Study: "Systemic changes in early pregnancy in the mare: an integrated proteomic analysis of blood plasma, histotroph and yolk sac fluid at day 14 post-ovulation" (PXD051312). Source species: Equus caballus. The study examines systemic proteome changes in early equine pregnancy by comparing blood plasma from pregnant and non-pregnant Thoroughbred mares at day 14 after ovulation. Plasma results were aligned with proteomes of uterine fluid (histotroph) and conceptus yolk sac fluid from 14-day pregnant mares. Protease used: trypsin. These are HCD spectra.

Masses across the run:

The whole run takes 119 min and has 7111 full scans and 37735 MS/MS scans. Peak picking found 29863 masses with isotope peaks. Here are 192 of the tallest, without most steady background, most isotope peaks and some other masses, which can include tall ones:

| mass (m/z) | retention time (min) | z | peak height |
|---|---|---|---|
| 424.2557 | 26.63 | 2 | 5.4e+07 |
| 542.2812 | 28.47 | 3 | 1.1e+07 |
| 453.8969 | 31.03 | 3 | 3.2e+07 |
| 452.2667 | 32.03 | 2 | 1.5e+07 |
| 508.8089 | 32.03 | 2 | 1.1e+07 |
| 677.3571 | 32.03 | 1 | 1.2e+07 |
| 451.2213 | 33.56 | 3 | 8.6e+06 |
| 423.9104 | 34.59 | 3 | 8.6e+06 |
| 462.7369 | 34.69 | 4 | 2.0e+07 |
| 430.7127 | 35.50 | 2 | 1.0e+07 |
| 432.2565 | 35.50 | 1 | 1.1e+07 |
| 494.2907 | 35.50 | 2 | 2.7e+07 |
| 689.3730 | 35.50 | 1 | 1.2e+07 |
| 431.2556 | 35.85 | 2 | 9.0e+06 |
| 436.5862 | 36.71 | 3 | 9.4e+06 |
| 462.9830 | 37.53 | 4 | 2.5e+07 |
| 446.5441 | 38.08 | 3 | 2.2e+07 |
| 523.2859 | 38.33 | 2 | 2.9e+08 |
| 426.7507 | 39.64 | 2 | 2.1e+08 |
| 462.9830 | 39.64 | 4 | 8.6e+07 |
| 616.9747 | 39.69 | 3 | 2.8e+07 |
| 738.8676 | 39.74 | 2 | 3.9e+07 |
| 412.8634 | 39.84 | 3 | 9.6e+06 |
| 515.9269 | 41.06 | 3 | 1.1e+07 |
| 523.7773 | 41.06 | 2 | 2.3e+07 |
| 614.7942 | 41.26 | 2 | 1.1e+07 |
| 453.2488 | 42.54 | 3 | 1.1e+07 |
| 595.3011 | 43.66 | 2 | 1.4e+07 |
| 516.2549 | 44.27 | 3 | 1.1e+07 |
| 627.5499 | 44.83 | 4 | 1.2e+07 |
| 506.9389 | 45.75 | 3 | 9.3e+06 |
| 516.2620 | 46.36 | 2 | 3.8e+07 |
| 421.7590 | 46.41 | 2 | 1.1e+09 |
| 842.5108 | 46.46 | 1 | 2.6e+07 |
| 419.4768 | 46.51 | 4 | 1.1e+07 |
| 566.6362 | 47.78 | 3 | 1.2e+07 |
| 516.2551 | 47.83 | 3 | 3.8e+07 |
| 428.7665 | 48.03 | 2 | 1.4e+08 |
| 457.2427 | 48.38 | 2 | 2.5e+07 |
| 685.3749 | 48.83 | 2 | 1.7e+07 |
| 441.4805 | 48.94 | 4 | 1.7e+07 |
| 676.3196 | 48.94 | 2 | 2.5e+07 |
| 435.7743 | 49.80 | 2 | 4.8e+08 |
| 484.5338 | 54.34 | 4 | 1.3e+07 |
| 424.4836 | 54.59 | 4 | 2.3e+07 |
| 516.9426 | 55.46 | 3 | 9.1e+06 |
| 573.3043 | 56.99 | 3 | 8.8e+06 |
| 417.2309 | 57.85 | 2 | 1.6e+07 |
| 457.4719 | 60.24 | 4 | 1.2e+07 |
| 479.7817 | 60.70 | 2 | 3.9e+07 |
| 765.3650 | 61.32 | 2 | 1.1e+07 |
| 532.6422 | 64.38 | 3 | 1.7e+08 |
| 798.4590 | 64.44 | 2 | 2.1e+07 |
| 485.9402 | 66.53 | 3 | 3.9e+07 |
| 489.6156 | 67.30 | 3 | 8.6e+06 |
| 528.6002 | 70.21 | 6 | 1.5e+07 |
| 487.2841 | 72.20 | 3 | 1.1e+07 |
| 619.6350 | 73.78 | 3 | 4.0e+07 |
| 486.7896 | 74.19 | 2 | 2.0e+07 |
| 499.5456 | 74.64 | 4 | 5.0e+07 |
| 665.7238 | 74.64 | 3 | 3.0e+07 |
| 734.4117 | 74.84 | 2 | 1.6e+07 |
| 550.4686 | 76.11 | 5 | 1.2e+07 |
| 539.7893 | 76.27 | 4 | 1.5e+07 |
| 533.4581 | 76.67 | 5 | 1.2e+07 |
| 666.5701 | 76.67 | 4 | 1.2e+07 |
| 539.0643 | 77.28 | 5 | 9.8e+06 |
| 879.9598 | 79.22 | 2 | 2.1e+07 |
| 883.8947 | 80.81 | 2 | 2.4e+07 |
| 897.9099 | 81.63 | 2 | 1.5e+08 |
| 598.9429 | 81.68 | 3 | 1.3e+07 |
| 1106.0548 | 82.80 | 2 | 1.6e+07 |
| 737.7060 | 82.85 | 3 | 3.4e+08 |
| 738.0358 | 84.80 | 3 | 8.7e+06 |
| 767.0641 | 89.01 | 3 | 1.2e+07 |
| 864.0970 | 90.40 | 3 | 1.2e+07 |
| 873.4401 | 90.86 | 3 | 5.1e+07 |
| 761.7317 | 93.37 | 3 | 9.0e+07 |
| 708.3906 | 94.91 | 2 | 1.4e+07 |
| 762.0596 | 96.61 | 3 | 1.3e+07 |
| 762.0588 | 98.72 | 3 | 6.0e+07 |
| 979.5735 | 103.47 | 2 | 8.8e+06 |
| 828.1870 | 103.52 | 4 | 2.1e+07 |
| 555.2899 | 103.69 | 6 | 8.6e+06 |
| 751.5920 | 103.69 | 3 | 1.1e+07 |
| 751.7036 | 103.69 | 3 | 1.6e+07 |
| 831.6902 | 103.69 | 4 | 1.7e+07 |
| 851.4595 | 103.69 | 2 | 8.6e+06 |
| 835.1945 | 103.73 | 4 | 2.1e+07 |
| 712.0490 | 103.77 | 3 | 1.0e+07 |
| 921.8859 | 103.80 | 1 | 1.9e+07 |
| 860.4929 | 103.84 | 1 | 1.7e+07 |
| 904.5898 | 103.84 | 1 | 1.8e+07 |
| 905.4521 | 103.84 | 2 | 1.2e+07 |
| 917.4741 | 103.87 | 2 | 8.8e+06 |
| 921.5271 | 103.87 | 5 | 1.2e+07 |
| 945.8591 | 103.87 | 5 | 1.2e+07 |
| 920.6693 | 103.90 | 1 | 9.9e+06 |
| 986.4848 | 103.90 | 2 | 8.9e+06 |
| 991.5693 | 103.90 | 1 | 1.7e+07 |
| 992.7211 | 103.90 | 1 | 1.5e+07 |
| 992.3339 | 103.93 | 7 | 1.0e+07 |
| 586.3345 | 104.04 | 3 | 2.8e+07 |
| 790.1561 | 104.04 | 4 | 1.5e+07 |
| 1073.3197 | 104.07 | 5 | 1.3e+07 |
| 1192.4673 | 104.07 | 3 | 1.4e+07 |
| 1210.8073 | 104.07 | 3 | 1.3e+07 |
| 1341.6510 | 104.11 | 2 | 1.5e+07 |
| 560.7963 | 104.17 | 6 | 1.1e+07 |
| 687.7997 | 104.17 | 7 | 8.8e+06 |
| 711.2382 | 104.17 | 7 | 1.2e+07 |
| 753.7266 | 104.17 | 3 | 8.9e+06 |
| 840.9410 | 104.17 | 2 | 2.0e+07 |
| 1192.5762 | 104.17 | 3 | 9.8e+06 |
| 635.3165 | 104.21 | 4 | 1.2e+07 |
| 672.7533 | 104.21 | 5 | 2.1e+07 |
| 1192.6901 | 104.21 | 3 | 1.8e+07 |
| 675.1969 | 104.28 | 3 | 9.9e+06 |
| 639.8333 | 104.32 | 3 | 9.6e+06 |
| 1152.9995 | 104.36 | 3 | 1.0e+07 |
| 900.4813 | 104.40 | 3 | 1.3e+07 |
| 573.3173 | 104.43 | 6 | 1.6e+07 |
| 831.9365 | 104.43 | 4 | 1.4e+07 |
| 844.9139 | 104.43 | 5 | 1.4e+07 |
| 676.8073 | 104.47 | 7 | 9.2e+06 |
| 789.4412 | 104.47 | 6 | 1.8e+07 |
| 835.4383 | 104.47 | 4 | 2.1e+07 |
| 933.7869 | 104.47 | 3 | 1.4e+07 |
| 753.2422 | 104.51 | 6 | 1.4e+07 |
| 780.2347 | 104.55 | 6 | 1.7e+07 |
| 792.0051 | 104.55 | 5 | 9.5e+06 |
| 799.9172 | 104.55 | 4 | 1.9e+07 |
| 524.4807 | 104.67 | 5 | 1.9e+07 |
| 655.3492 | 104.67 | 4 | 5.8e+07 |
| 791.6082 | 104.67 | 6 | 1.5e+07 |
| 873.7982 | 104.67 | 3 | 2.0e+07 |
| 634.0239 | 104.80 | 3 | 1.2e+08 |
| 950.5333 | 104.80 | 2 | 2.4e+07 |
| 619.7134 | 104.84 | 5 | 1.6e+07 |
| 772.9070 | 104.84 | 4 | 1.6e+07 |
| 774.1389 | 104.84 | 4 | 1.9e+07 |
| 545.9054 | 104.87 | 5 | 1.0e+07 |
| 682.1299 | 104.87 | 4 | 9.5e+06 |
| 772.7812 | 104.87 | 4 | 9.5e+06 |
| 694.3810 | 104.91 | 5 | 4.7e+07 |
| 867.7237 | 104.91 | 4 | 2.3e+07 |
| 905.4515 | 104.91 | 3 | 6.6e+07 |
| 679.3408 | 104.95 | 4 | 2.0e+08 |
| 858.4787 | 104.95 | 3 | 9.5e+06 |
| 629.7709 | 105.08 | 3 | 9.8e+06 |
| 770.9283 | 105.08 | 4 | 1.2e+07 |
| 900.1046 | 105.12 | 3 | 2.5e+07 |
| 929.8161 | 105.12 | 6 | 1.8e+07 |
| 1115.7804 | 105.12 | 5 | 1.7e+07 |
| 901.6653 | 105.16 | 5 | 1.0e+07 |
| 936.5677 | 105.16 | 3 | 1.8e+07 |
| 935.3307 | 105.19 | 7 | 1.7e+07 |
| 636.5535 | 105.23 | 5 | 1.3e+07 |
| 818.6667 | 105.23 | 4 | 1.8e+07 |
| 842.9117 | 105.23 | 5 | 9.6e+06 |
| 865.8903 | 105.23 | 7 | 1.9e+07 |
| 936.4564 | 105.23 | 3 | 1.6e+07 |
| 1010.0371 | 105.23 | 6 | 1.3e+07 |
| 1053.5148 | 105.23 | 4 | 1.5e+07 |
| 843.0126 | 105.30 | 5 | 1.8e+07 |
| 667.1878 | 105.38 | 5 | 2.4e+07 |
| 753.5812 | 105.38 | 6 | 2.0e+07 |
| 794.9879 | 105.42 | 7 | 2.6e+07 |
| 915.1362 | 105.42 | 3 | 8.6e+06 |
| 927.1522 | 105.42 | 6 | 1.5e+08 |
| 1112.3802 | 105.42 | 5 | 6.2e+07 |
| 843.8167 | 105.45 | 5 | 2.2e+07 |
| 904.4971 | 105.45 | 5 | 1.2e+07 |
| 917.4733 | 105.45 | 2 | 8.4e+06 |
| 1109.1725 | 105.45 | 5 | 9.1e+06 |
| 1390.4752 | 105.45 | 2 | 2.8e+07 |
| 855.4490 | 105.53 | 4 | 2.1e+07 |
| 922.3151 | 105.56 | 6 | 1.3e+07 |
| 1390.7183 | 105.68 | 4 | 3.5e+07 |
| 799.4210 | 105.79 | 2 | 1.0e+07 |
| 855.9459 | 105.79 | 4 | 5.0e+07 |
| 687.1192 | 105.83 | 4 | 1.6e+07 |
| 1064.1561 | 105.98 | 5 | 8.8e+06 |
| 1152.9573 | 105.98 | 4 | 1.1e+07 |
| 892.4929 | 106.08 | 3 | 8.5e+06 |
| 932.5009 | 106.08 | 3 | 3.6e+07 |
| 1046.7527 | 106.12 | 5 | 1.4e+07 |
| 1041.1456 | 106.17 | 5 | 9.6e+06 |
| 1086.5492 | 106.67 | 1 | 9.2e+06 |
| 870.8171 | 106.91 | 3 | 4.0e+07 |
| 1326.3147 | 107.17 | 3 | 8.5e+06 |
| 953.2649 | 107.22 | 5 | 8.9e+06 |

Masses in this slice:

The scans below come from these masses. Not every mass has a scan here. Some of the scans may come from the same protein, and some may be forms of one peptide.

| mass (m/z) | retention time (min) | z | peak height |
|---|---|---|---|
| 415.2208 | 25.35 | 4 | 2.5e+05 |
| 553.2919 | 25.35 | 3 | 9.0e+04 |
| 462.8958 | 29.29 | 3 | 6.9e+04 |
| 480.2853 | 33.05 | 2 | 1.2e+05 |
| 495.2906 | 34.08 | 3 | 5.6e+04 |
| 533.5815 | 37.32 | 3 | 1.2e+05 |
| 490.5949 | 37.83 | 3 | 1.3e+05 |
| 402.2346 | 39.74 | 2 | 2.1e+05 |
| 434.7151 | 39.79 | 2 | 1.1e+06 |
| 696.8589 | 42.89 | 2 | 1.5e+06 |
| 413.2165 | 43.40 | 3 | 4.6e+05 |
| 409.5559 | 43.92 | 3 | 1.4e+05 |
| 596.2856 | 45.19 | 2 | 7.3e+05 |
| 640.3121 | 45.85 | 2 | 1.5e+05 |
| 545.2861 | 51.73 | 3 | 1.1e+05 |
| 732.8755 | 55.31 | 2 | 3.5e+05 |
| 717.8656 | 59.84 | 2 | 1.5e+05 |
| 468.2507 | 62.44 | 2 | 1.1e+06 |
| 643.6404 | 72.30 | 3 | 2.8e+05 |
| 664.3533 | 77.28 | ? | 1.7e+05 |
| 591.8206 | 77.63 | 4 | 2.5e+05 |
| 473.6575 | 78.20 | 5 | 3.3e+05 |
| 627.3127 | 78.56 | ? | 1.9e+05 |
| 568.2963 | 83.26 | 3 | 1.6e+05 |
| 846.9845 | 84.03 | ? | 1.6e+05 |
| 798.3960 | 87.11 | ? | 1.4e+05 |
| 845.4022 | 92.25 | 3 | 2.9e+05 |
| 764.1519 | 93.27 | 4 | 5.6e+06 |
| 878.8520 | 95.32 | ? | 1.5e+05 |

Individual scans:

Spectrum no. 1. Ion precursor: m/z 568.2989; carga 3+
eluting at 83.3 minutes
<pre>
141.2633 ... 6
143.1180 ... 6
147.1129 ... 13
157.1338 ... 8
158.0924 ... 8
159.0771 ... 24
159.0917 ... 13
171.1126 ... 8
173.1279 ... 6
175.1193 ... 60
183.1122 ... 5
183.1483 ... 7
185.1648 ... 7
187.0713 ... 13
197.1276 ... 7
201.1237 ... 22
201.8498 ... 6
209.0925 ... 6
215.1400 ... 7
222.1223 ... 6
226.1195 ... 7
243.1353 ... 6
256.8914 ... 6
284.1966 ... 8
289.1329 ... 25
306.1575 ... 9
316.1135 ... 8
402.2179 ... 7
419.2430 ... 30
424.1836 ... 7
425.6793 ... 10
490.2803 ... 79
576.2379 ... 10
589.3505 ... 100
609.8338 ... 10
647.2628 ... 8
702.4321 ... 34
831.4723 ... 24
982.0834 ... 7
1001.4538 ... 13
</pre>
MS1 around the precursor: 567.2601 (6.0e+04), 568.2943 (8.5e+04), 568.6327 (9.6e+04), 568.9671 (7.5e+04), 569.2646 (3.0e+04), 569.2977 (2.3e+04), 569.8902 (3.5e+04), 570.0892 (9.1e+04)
Ranked matches:
* NKNDLTGEEIVALMR [99%]
Identified fragments:
mz,ion
175.1193,y1
306.1575,y2
419.2430,y3
490.2803,y4
589.3505,y5
702.4321,y6
831.4723,y7
1001.4538,b9
158.0924,y1-NH3
289.1329,y2-NH3
402.2179,y3-NH3
226.1195,b2-NH3
143.1180,internal VA-CO
159.0771,internal TG
171.1126,internal VA
187.0713,internal GE
197.1276,internal LT-H2O
215.1400,internal LT
243.1353,internal EI
284.1966,internal IVA
316.1135,internal GEE

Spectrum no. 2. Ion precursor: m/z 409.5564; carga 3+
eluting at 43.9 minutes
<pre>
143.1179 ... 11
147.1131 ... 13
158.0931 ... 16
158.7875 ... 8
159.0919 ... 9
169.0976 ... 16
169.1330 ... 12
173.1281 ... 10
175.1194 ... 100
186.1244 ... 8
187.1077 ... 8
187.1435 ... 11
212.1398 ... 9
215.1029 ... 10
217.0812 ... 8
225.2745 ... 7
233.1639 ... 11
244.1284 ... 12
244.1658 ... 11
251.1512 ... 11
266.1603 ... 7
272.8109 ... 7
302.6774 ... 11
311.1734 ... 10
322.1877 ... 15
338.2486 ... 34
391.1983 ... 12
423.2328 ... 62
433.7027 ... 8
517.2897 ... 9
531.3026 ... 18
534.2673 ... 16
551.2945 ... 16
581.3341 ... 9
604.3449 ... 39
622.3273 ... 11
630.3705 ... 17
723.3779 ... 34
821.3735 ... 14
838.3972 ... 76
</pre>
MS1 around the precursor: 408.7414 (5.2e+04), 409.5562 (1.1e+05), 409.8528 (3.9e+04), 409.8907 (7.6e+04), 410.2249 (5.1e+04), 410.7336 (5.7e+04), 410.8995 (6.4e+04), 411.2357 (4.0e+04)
Ranked matches:
* IFKDTAQTFR [99%]
Identified fragments:
mz,ion
175.1194,y1
322.1877,y2
423.2328,y3
551.2945,y4
622.3273,y5
723.3779,y6
838.3972,y7
158.0931,y1-NH3
534.2673,y4-NH3
821.3735,y7-NH3
186.1244,b3-H2O++
244.1284,b4-NH3++
233.1639,a2
217.0812,internal DT
391.1983,internal FKD

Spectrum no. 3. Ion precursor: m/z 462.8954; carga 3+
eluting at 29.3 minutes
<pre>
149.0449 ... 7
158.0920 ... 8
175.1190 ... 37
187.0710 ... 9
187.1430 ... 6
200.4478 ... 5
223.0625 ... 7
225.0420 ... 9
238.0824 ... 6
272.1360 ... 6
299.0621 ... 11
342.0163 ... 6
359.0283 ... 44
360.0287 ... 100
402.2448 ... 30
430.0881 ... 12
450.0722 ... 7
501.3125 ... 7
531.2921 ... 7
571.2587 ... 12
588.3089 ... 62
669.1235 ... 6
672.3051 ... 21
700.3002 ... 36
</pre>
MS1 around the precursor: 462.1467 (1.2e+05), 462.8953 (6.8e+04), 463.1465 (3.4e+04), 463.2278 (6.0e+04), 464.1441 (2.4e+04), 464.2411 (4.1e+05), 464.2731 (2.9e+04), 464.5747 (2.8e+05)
Ranked matches:
* GGNRGEEVGELNR [99%]
Identified fragments:
mz,ion
175.1190,y1
402.2448,y3
531.2921,y4
588.3089,y5
571.2587,b6
700.3002,b7
158.0920,y1-NH3
272.1360,y2-NH3
672.3051,a7
187.0710,internal GE

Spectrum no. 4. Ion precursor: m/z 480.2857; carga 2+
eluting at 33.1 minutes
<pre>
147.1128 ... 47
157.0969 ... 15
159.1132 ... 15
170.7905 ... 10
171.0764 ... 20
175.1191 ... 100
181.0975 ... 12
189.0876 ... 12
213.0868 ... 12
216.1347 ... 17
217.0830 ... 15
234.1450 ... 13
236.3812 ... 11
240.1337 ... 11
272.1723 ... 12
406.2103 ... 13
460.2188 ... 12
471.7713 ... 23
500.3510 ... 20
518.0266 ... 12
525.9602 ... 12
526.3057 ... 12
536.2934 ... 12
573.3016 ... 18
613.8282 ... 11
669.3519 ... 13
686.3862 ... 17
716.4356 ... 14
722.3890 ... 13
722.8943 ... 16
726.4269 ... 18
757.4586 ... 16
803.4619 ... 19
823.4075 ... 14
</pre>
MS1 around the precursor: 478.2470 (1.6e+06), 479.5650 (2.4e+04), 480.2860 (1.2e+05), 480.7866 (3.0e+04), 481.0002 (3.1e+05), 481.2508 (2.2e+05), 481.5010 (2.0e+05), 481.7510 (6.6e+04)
Ranked matches:
* RSSELLVR [99%]
Identified fragments:
mz,ion
175.1191,y1
500.3510,y4
716.4356,y6
803.4619,y7
460.2188,b4
573.3016,b5
686.3862,b6
669.3519,b6-NH3
471.7713,prec-NH3++

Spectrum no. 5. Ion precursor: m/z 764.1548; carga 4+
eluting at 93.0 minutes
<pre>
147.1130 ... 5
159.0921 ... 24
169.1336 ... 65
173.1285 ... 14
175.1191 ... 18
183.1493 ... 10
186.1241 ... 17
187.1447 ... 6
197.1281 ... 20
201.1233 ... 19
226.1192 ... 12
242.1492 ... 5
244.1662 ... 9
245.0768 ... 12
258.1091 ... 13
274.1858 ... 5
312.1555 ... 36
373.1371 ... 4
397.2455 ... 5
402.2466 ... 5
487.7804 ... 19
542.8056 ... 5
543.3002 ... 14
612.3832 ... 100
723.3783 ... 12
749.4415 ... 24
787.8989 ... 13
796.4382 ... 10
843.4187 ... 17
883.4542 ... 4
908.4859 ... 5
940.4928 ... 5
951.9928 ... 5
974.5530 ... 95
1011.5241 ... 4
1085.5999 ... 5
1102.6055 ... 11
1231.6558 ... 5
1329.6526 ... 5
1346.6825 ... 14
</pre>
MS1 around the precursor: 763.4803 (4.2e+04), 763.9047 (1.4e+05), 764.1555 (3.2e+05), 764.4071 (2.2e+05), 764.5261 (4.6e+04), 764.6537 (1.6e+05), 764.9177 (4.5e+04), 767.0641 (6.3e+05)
Ranked matches:
* PVDLGKWSGPLSLQEVDEQPQHPLQVR as its M+1 isotope [99%]
Identified fragments:
mz,ion
175.1191,y1
274.1858,y2
402.2466,y3
612.3832,y5
749.4415,y6
974.5530,y8
487.7804,y8++
1102.6055,y9
1231.6558,y10
1346.6825,y11
723.3783,y12++
787.8989,y13++
951.9928,y16++
197.1281,b2
312.1555,b3
796.4382,b7
940.4928,b9
543.3002,y9-NH3++
1329.6526,y11-NH3
843.4187,y14-NH3++
169.1336,a2
173.1285,internal LS-CO
186.1241,internal GK
201.1233,internal LS
226.1192,internal QP
242.1492,internal LQ
245.0768,internal DE
258.1091,internal QE
373.1371,internal DEQ
159.0921,immonium W

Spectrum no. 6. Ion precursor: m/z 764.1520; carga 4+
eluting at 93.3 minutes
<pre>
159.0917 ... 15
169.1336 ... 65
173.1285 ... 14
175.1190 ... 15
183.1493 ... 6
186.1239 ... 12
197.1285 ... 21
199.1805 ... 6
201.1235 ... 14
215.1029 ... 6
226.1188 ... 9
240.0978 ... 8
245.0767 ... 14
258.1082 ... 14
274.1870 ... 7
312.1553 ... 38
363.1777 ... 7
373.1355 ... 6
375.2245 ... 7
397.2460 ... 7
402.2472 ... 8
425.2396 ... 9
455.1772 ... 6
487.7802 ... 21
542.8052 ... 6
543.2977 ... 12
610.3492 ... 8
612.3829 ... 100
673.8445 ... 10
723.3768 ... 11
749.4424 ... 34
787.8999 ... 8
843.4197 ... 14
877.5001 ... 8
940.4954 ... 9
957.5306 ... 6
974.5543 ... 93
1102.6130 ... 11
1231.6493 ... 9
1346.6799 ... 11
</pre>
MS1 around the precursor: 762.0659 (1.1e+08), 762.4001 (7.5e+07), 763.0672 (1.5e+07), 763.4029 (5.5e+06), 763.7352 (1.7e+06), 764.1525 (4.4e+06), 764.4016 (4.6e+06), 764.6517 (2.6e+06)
Ranked matches:
* PVDLGKWSGPLSLQEVDEQPQHPLQVR as its M+1 isotope [98%]
Identified fragments:
mz,ion
175.1190,y1
274.1870,y2
402.2472,y3
612.3829,y5
749.4424,y6
375.2245,y6++
877.5001,y7
974.5543,y8
487.7802,y8++
1102.6130,y9
1231.6493,y10
1346.6799,y11
673.8445,y11++
723.3768,y12++
787.8999,y13++
197.1285,b2
312.1553,b3
425.2396,b4
940.4954,b9
957.5306,y8-NH3
543.2977,y9-NH3++
843.4197,y14-NH3++
169.1336,a2
397.2460,a4
173.1285,internal LS-CO
186.1239,internal GK
201.1235,internal LS
215.1029,internal VD
226.1188,internal QP
240.0978,internal QE-H2O
245.0767,internal DE
258.1082,internal QE
363.1777,internal PQH
373.1355,internal DEQ
159.0917,immonium W

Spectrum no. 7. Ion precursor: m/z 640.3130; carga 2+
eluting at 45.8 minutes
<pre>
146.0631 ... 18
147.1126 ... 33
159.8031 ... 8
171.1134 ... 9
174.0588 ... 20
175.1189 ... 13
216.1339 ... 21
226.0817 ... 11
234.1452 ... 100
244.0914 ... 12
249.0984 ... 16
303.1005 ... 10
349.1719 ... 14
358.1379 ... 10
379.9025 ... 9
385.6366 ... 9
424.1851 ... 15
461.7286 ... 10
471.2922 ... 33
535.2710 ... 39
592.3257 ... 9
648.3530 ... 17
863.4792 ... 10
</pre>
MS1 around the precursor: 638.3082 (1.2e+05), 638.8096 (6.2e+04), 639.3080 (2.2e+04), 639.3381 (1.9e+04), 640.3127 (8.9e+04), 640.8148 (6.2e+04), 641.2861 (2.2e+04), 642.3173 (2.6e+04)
Ranked matches:
* [+42.0106]-MENSKISVDSK [99%]
Identified fragments:
mz,ion
147.1126,y1
234.1452,y2
349.1719,y3
535.2710,y5
648.3530,y6
863.4792,y8
174.0588,b1
303.1005,b2
216.1339,y2-H2O
146.0631,a1
226.0817,internal EN-H2O
244.0914,internal EN

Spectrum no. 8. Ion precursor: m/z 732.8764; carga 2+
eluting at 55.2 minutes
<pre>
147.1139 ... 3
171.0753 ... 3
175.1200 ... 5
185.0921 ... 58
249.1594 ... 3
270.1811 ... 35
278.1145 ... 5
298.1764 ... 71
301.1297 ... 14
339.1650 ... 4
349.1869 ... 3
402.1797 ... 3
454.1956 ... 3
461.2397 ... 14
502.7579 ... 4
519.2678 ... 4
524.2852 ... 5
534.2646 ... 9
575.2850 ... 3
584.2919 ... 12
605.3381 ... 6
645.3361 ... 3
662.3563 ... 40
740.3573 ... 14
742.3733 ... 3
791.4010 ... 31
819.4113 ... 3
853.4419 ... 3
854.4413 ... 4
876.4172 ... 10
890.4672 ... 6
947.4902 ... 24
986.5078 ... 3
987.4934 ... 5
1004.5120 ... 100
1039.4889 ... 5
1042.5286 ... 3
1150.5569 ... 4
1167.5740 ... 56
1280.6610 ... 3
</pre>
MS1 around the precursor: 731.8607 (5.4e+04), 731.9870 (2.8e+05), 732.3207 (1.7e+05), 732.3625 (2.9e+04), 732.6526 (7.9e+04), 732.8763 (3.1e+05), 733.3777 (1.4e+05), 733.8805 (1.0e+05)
Ranked matches:
* [+42.0106]-AALYGGVEGGGTRSK [99%]
Identified fragments:
mz,ion
147.1139,y1
605.3381,y6
662.3563,y7
791.4010,y8
890.4672,y9
947.4902,y10
1004.5120,y11
502.7579,y11++
1167.5740,y12
584.2919,y12++
1280.6610,y13
185.0921,b2
298.1764,b3
461.2397,b4
575.2850,b6
645.3361,y7-NH3
986.5078,y11-H2O
987.4934,y11-NH3
1150.5569,y12-NH3
270.1811,a3
278.1145,internal YGG

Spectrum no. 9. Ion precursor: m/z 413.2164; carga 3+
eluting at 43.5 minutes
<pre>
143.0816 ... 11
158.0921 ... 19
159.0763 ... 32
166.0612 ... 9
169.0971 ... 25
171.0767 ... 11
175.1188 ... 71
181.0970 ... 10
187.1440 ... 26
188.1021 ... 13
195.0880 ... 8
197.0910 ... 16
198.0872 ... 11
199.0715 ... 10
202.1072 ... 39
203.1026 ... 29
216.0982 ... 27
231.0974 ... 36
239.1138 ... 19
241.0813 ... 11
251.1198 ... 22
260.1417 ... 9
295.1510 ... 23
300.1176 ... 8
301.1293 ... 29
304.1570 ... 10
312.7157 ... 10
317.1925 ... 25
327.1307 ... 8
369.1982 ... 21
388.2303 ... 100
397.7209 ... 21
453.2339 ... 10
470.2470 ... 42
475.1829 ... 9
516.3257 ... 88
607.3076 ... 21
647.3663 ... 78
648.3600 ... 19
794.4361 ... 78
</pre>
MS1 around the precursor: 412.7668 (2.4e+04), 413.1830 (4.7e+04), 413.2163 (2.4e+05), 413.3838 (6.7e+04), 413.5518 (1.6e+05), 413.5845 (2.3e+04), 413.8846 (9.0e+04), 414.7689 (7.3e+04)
Ranked matches:
* VNTEFMKAAAR [99%]
Identified fragments:
mz,ion
175.1188,y1
317.1925,y3
388.2303,y4
516.3257,y5
647.3663,y6
794.4361,y7
397.7209,y7++
158.0921,y1-NH3
453.2339,y8-H2O++
197.0910,b2-NH3
143.0816,internal AA
188.1021,internal NT-CO
198.0872,internal NT-H2O
203.1026,internal TE-CO
216.0982,internal NT
231.0974,internal TE
260.1417,internal MK

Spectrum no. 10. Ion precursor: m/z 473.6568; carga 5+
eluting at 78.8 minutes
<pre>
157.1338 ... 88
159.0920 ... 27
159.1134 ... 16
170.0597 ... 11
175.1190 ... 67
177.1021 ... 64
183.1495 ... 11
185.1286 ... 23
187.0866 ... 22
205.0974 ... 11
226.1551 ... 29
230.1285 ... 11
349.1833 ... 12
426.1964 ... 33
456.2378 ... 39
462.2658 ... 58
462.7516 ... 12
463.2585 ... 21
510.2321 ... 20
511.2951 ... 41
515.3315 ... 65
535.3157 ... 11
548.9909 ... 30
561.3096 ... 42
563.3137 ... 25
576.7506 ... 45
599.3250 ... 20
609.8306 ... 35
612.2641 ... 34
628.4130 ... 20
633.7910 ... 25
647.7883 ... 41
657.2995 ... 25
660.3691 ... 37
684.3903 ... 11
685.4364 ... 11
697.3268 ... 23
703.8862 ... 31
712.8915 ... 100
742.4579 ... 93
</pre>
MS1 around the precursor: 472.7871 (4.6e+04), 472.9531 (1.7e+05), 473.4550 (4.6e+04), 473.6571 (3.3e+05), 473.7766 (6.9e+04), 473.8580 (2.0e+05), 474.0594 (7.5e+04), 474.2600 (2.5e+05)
Ranked matches:
* ALASHVDFVGGLHRFPPTSSLR [90%]
Identified fragments:
mz,ion
175.1190,y1
462.2658,y4
563.3137,y5
660.3691,y6
599.3250,y10++
684.3903,y12++
712.8915,y13++
185.1286,b2
703.8862,y13-H2O++
561.3096,b6-H2O
157.1338,a2

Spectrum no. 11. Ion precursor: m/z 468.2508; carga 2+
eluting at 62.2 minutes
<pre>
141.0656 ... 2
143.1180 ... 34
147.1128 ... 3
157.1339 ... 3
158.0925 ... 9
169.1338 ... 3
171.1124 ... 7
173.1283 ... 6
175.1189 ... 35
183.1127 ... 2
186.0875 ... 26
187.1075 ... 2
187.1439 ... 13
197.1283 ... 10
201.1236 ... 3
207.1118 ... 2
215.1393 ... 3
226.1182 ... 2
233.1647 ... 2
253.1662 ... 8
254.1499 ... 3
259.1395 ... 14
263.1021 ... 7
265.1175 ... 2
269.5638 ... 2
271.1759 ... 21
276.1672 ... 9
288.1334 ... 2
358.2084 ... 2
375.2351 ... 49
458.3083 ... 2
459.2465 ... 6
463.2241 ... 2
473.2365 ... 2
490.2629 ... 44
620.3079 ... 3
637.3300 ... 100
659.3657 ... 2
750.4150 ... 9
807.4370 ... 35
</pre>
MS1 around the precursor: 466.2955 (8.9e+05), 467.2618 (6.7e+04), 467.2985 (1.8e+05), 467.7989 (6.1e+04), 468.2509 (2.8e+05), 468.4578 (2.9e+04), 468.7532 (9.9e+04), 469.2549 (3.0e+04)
Ranked matches:
* GAGLFDVTR [99%]
Identified fragments:
mz,ion
175.1189,y1
276.1672,y2
375.2351,y3
490.2629,y4
637.3300,y5
750.4150,y6
807.4370,y7
186.0875,b3
259.1395,y2-NH3
358.2084,y3-NH3
473.2365,y4-NH3
620.3079,y5-NH3
158.0925,a3
459.2465,prec-H2O++
143.1180,internal GL-CO
171.1124,internal GL
173.1283,internal VT-CO
183.1127,internal VT-H2O
201.1236,internal VT
263.1021,internal FD

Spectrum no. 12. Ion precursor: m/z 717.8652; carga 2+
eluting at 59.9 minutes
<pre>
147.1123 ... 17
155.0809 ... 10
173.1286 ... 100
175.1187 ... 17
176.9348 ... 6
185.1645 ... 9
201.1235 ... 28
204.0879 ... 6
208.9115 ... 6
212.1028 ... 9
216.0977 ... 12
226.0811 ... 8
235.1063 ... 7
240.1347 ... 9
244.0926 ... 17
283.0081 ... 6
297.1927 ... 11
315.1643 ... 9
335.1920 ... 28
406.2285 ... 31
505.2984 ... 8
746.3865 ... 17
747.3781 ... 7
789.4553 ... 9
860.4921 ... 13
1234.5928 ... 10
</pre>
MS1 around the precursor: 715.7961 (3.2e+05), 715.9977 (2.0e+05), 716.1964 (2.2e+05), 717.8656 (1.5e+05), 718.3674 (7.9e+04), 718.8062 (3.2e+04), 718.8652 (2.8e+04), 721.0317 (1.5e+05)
Ranked matches:
* TVNEMAANVVASTK [99%]
Identified fragments:
mz,ion
147.1123,y1
335.1920,y3
406.2285,y4
505.2984,y5
789.4553,y8
860.4921,y9
1234.5928,y12
201.1235,b2
315.1643,b3
173.1286,a2
216.0977,internal NE-CO
226.0811,internal NE-H2O
244.0926,internal NE

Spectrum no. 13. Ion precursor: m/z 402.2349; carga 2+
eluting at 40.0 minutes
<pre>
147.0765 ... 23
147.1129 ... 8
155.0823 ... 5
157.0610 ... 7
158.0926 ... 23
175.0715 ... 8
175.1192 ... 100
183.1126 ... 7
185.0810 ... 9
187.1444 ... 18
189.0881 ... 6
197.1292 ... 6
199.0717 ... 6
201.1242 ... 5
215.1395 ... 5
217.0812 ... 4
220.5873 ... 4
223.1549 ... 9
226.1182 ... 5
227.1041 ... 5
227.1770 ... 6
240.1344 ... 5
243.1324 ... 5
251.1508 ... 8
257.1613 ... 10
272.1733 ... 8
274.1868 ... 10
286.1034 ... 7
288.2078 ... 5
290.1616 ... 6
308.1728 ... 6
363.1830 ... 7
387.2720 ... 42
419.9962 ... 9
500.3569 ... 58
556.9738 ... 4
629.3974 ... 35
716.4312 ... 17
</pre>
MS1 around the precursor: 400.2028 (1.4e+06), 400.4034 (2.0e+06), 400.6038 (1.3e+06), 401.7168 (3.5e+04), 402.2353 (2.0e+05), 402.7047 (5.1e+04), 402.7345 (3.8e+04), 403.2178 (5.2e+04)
Relative to scan 4, this peptide measures about 156.10 Da lighter. Recurring here: scan 4's y1, y4 and y6.
Ranked matches:
* SSELLVR [99%]
Identified fragments:
mz,ion
175.1192,y1
274.1868,y2
387.2720,y3
500.3569,y4
629.3974,y5
716.4312,y6
175.0715,b2
158.0926,y1-NH3
257.1613,y2-NH3
157.0610,b2-H2O
286.1034,b3-H2O
147.0765,a2
189.0881,internal SE-CO
199.0717,internal SE-H2O
215.1395,internal EL-CO
217.0812,internal SE
227.1770,internal LL
243.1324,internal EL

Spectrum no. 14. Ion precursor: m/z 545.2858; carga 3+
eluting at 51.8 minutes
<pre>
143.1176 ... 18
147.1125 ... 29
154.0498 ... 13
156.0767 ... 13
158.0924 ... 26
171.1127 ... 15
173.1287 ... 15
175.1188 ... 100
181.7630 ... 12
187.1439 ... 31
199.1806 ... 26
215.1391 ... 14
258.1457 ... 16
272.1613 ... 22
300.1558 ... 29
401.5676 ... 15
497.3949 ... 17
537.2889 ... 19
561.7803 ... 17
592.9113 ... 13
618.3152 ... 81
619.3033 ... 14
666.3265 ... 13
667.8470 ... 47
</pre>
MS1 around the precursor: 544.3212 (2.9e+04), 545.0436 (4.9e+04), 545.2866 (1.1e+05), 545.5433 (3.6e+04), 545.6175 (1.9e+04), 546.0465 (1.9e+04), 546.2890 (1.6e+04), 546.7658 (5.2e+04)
Ranked matches:
* [+42.0106]-SGLVLGQRDEPAGHR [90%]
Identified fragments:
mz,ion
175.1188,y1
537.2889,y5
666.3265,y6
561.7803,y10++
618.3152,y11++
667.8470,y12++
300.1558,b3
158.0924,y1-NH3
272.1613,a3
143.1176,internal GL-CO
171.1127,internal GL

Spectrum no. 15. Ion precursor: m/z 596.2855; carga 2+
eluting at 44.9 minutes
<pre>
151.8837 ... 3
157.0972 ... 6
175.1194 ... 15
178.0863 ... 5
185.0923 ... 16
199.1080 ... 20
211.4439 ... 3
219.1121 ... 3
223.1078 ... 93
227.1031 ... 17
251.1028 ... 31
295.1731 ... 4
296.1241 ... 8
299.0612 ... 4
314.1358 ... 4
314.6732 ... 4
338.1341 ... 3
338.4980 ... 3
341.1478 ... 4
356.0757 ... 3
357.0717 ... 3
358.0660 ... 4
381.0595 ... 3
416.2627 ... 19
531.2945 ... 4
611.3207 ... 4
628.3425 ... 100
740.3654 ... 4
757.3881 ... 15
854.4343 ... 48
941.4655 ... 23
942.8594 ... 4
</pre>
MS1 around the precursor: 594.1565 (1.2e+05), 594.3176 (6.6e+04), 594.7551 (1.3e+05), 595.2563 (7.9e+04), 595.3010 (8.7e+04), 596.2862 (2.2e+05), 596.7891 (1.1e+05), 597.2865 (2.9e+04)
Ranked matches:
* SYSPEPDQLR [99%]
Identified fragments:
mz,ion
175.1194,y1
416.2627,y3
531.2945,y4
628.3425,y5
314.6732,y5++
757.3881,y6
854.4343,y7
941.4655,y8
251.1028,b2
338.1341,b3
611.3207,y5-NH3
740.3654,y6-NH3
223.1078,a2
157.0972,internal SP-CO
185.0923,internal SP
199.1080,internal PE-CO
227.1031,internal PE
296.1241,internal SPE-H2O
314.1358,internal SPE
341.1478,internal PDQ

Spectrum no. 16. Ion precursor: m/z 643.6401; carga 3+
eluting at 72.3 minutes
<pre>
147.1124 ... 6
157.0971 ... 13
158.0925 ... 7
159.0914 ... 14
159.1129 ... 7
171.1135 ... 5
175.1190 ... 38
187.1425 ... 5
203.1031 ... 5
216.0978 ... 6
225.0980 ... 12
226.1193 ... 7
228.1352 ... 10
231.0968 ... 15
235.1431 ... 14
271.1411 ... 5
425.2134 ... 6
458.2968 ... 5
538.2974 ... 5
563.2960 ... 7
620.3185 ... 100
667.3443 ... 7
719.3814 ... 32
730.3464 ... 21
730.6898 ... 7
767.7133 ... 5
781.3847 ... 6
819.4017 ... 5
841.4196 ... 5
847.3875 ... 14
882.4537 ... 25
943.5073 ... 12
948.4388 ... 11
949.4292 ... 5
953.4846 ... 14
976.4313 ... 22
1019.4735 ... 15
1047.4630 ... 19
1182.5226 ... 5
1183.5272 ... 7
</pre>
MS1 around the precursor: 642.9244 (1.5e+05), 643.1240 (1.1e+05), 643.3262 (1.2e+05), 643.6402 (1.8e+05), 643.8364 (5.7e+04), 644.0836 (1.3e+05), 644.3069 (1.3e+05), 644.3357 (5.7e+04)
Ranked matches:
* WRDFNQEAYVGGTMVR [90%]
Identified fragments:
mz,ion
175.1190,y1
563.2960,y5
620.3185,y6
719.3814,y7
882.4537,y8
953.4846,y9
847.3875,b6
976.4313,b7
1047.4630,b8
158.0925,y1-NH3
948.4388,a7
1019.4735,a8
157.0971,internal VG
216.0978,internal GGT
159.0914,immonium W

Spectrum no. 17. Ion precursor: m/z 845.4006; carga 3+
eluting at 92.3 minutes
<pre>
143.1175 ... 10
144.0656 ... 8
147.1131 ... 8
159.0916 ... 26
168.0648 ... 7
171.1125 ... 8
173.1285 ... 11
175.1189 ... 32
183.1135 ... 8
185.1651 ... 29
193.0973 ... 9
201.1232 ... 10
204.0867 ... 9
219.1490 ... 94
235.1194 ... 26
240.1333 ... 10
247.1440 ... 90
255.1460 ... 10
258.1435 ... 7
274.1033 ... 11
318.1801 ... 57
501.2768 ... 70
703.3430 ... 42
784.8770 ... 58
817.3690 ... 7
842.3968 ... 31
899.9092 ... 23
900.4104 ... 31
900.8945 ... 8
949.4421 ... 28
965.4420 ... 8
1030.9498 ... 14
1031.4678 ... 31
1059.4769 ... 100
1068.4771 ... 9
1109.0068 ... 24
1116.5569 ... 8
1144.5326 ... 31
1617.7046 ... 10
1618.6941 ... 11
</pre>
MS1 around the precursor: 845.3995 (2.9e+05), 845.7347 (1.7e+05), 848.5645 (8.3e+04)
Ranked matches:
* FVAVGYVDDTQFARFDSDAASPR [99%]
Identified fragments:
mz,ion
175.1189,y1
501.2768,y5
703.3430,y7
965.4420,y9
784.8770,y14++
842.3968,y15++
899.9092,y16++
949.4421,y17++
1030.9498,y18++
1059.4769,y19++
1109.0068,y20++
1144.5326,y21++
247.1440,b2
318.1801,b3
255.1460,y2-NH3
219.1490,a2
143.1175,internal VA-CO
171.1125,internal VA
274.1033,internal SDA
900.4104,y16++ isotope

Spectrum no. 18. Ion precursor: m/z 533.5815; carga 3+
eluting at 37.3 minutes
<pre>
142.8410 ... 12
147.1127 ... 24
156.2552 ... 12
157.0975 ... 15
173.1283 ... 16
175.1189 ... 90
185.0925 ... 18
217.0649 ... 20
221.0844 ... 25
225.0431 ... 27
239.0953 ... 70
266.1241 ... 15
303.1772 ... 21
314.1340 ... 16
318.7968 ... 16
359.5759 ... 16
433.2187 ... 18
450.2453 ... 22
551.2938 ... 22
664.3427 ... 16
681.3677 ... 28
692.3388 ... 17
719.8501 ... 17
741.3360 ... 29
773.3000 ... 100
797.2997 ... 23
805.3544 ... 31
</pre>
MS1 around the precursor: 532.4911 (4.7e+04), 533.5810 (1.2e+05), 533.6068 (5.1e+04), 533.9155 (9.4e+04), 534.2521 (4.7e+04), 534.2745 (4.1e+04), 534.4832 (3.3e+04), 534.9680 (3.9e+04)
Ranked matches: no peptide assigned

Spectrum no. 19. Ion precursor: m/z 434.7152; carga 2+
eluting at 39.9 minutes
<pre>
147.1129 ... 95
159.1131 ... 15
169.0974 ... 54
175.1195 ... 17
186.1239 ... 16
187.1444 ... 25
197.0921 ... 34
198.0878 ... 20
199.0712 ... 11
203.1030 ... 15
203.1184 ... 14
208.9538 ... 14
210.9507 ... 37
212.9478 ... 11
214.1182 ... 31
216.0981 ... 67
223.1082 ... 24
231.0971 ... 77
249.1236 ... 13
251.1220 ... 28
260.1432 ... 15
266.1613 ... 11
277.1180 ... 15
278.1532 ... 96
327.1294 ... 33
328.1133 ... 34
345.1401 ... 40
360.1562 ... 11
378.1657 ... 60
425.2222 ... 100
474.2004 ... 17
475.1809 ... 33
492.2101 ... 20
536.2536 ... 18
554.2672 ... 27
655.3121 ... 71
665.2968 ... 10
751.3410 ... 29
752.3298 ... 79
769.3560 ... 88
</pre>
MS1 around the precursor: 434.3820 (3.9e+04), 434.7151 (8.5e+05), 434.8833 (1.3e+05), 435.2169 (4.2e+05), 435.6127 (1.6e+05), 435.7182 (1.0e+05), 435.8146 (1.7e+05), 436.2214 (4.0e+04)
Compared with scan 9, this peptide measures about 369.21 Da lighter. Shifted by that mass: scan 9's y5 to 147.1129 (y1 here), y6 to 278.1532 (y2 here), y7 to 425.2222 (y3 here).
Ranked matches:
* VNTEFMK [99%]
Identified fragments:
mz,ion
147.1129,y1
278.1532,y2
425.2222,y3
554.2672,y4
655.3121,y5
769.3560,y6
214.1182,b2
260.1432,y2-H2O
536.2536,y4-H2O
751.3410,y6-H2O
752.3298,y6-NH3
197.0921,b2-NH3
186.1239,a2
198.0878,internal NT-H2O
203.1030,internal TE-CO
216.0981,internal NT
231.0971,internal TE
249.1236,internal EF-CO
277.1180,internal EF
327.1294,internal NTE-H2O
345.1401,internal NTE
360.1562,internal TEF-H2O
378.1657,internal TEF
492.2101,internal NTEF

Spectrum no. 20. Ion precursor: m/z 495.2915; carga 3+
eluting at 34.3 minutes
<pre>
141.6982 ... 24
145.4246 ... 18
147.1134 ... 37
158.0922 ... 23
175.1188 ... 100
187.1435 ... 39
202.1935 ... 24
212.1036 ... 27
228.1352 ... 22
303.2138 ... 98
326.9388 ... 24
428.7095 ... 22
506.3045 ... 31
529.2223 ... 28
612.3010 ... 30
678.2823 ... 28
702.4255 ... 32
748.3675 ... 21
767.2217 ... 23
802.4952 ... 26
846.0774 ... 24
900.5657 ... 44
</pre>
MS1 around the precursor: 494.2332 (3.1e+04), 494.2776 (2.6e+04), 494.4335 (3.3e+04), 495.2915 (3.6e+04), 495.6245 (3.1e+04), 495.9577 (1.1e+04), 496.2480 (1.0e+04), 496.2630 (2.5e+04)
Ranked matches:
* VQEVQVVGVKDKR [90%]
Identified fragments:
mz,ion
175.1188,y1
303.2138,y2
702.4255,y6
900.5657,y8
228.1352,b2
158.0922,y1-NH3
506.3045,y9-NH3++

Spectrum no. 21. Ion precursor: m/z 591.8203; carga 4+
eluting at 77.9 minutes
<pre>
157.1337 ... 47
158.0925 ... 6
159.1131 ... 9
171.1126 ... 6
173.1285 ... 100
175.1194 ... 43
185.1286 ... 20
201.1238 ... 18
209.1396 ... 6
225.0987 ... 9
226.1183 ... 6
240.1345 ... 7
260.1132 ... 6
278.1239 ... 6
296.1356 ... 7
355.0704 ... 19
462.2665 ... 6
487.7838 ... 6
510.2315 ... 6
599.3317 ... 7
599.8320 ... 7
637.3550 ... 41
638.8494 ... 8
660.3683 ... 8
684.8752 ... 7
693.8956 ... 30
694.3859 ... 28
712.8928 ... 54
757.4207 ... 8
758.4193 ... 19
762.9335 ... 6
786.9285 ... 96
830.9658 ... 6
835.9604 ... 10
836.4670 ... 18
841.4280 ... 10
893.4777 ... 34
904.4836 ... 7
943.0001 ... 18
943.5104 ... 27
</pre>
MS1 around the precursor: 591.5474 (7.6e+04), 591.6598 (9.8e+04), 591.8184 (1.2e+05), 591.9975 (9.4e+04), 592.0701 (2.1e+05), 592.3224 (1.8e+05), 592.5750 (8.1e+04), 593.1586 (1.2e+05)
The same neutral mass as scan 10, at another charge. The peaks in common include that scan's b2, y1, y4, y6, y10++ and y13++.
Ranked matches:
* ALASHVDFVGGLHRFPPTSSLR [99%]
Identified fragments:
mz,ion
175.1194,y1
462.2665,y4
660.3683,y6
757.4207,y7
904.4836,y8
599.3317,y10++
712.8928,y13++
835.9604,y15++
893.4777,y16++
943.0001,y17++
185.1286,b2
841.4280,b8
158.0925,y1-NH3
157.1337,a2
278.1239,internal ASH-H2O
296.1356,internal ASH
599.8320,y10++ isotope
836.4670,y15++ isotope

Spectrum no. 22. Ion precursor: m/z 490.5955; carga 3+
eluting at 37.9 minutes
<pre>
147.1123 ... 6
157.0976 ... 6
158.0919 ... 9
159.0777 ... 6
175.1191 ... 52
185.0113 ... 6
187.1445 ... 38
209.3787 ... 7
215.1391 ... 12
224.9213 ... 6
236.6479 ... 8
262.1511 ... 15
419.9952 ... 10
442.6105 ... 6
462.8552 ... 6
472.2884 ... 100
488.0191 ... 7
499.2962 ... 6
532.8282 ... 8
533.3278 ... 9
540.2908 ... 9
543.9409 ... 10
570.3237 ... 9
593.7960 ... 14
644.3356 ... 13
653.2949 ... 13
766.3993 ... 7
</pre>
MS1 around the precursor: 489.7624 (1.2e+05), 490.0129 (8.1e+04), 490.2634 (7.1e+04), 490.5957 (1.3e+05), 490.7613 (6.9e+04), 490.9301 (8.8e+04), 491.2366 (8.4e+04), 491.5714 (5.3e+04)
Ranked matches:
* KIAEGAQQGDPLSR [90%]
Identified fragments:
mz,ion
175.1191,y1
262.1511,y2
472.2884,y4
236.6479,y4++
644.3356,y6
570.3237,b6
158.0919,y1-NH3

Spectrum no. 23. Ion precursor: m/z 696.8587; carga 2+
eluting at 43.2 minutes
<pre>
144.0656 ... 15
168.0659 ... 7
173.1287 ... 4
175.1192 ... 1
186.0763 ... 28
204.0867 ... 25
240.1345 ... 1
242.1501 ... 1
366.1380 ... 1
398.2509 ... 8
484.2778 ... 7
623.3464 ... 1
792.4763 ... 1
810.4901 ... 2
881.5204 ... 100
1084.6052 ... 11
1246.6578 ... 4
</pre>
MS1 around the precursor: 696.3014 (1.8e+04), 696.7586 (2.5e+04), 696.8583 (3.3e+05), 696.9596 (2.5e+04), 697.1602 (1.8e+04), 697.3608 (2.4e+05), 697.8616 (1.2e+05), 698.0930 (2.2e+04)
Ranked matches: not identified

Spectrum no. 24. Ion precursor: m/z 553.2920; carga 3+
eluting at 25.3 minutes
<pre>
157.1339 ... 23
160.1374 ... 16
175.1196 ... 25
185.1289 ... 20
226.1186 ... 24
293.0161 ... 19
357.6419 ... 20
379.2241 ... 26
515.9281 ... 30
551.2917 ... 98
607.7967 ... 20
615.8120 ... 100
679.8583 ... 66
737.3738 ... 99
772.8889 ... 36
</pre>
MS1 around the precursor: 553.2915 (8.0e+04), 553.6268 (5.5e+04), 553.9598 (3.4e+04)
Ranked matches:
* LADKESQEQGLRQR [99%]
Identified fragments:
mz,ion
175.1196,y1
379.2241,y6++
551.2917,y9++
615.8120,y10++
679.8583,y11++
737.3738,y12++
772.8889,y13++
185.1289,b2
157.1339,a2

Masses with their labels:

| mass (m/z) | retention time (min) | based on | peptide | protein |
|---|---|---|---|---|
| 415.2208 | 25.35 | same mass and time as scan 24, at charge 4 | LADKESQEQGLRQR | HIP1R |
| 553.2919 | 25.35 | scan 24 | LADKESQEQGLRQR | HIP1R |
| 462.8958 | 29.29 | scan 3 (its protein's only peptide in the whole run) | GGNRGEEVGELNR | CNP (rests on one peptide) |
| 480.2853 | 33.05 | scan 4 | RSSELLVR | KLC4 |
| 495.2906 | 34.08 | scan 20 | VQEVQVVGVKDKR | ACSF2 |
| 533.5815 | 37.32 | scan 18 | unknown | - |
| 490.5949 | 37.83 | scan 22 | KIAEGAQQGDPLSR | NAGK |
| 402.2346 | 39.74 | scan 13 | SSELLVR | KLC4 |
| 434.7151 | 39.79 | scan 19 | VNTEFMK | TPP1 |
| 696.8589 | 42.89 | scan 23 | unknown | - |
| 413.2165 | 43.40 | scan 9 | VNTEFMKAAAR | TPP1 |
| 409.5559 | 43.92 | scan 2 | IFKDTAQTFR | Eqca-N |
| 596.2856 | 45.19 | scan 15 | SYSPEPDQLR | TPP1 |
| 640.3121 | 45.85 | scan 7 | [+42.0106]-MENSKISVDSK | Caspase-3 (K9KC06) |
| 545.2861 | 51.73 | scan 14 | [+42.0106]-SGLVLGQRDEPAGHR | KLC4 |
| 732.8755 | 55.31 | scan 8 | [+42.0106]-AALYGGVEGGGTRSK | NAGK |
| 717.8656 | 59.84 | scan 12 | TVNEMAANVVASTK | HIP1R |
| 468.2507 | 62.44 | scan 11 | GAGLFDVTR | TPP1 |
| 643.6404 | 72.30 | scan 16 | WRDFNQEAYVGGTMVR | GALNT2 |
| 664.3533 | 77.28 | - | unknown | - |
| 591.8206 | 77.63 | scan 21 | ALASHVDFVGGLHRFPPTSSLR | TPP1 |
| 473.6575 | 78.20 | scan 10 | ALASHVDFVGGLHRFPPTSSLR | TPP1 |
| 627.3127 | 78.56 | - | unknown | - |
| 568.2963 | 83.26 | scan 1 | NKNDLTGEEIVALMR | Caspase-3 (K9KC06) |
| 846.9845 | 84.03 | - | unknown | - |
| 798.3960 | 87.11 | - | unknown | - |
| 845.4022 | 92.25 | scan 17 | FVAVGYVDDTQFARFDSDAASPR | Eqca-N |
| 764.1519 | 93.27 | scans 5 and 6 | PVDLGKWSGPLSLQEVDEQPQHPLQVR as its M+1 isotope | PEBP1 |
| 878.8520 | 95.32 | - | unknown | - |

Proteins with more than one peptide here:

- Scans 1 and 7: 2 peptides of Caspase-3 (K9KC06). These scans cover residues 1-11 and 87-101 of its 277 residues.
- Scans 2 and 17: 2 peptides of MHC class I antigen (Eqca-N, Q95479). These scans cover residues 46-68 and 90-99 of its 360 residues.
- Scans 4, 13 and 14: 3 peptides of Kinesin light chain (KLC4, A0A9L0SUP8). These scans cover residues 49-63 and 608-615 of its 663 residues.
- Scans 8 and 22: 2 peptides of N-acetyl-D-glucosamine kinase (NAGK, A0A5F5PR40). These scans cover residues 2-16 and 256-269 of its 381 residues.
- Scans 9, 10, 11, 15, 19 and 21: 5 peptides of Tripeptidyl-peptidase 1 (TPP1, F6TJX5). These scans cover residues 41-50, 183-204, 361-371 and 537-545 of its 588 residues.
- Scans 12 and 24: 2 peptides of Huntingtin interacting protein 1 related (HIP1R, A0A3Q2H5W4). These scans cover residues 569-582 and 908-921 of its 1035 residues.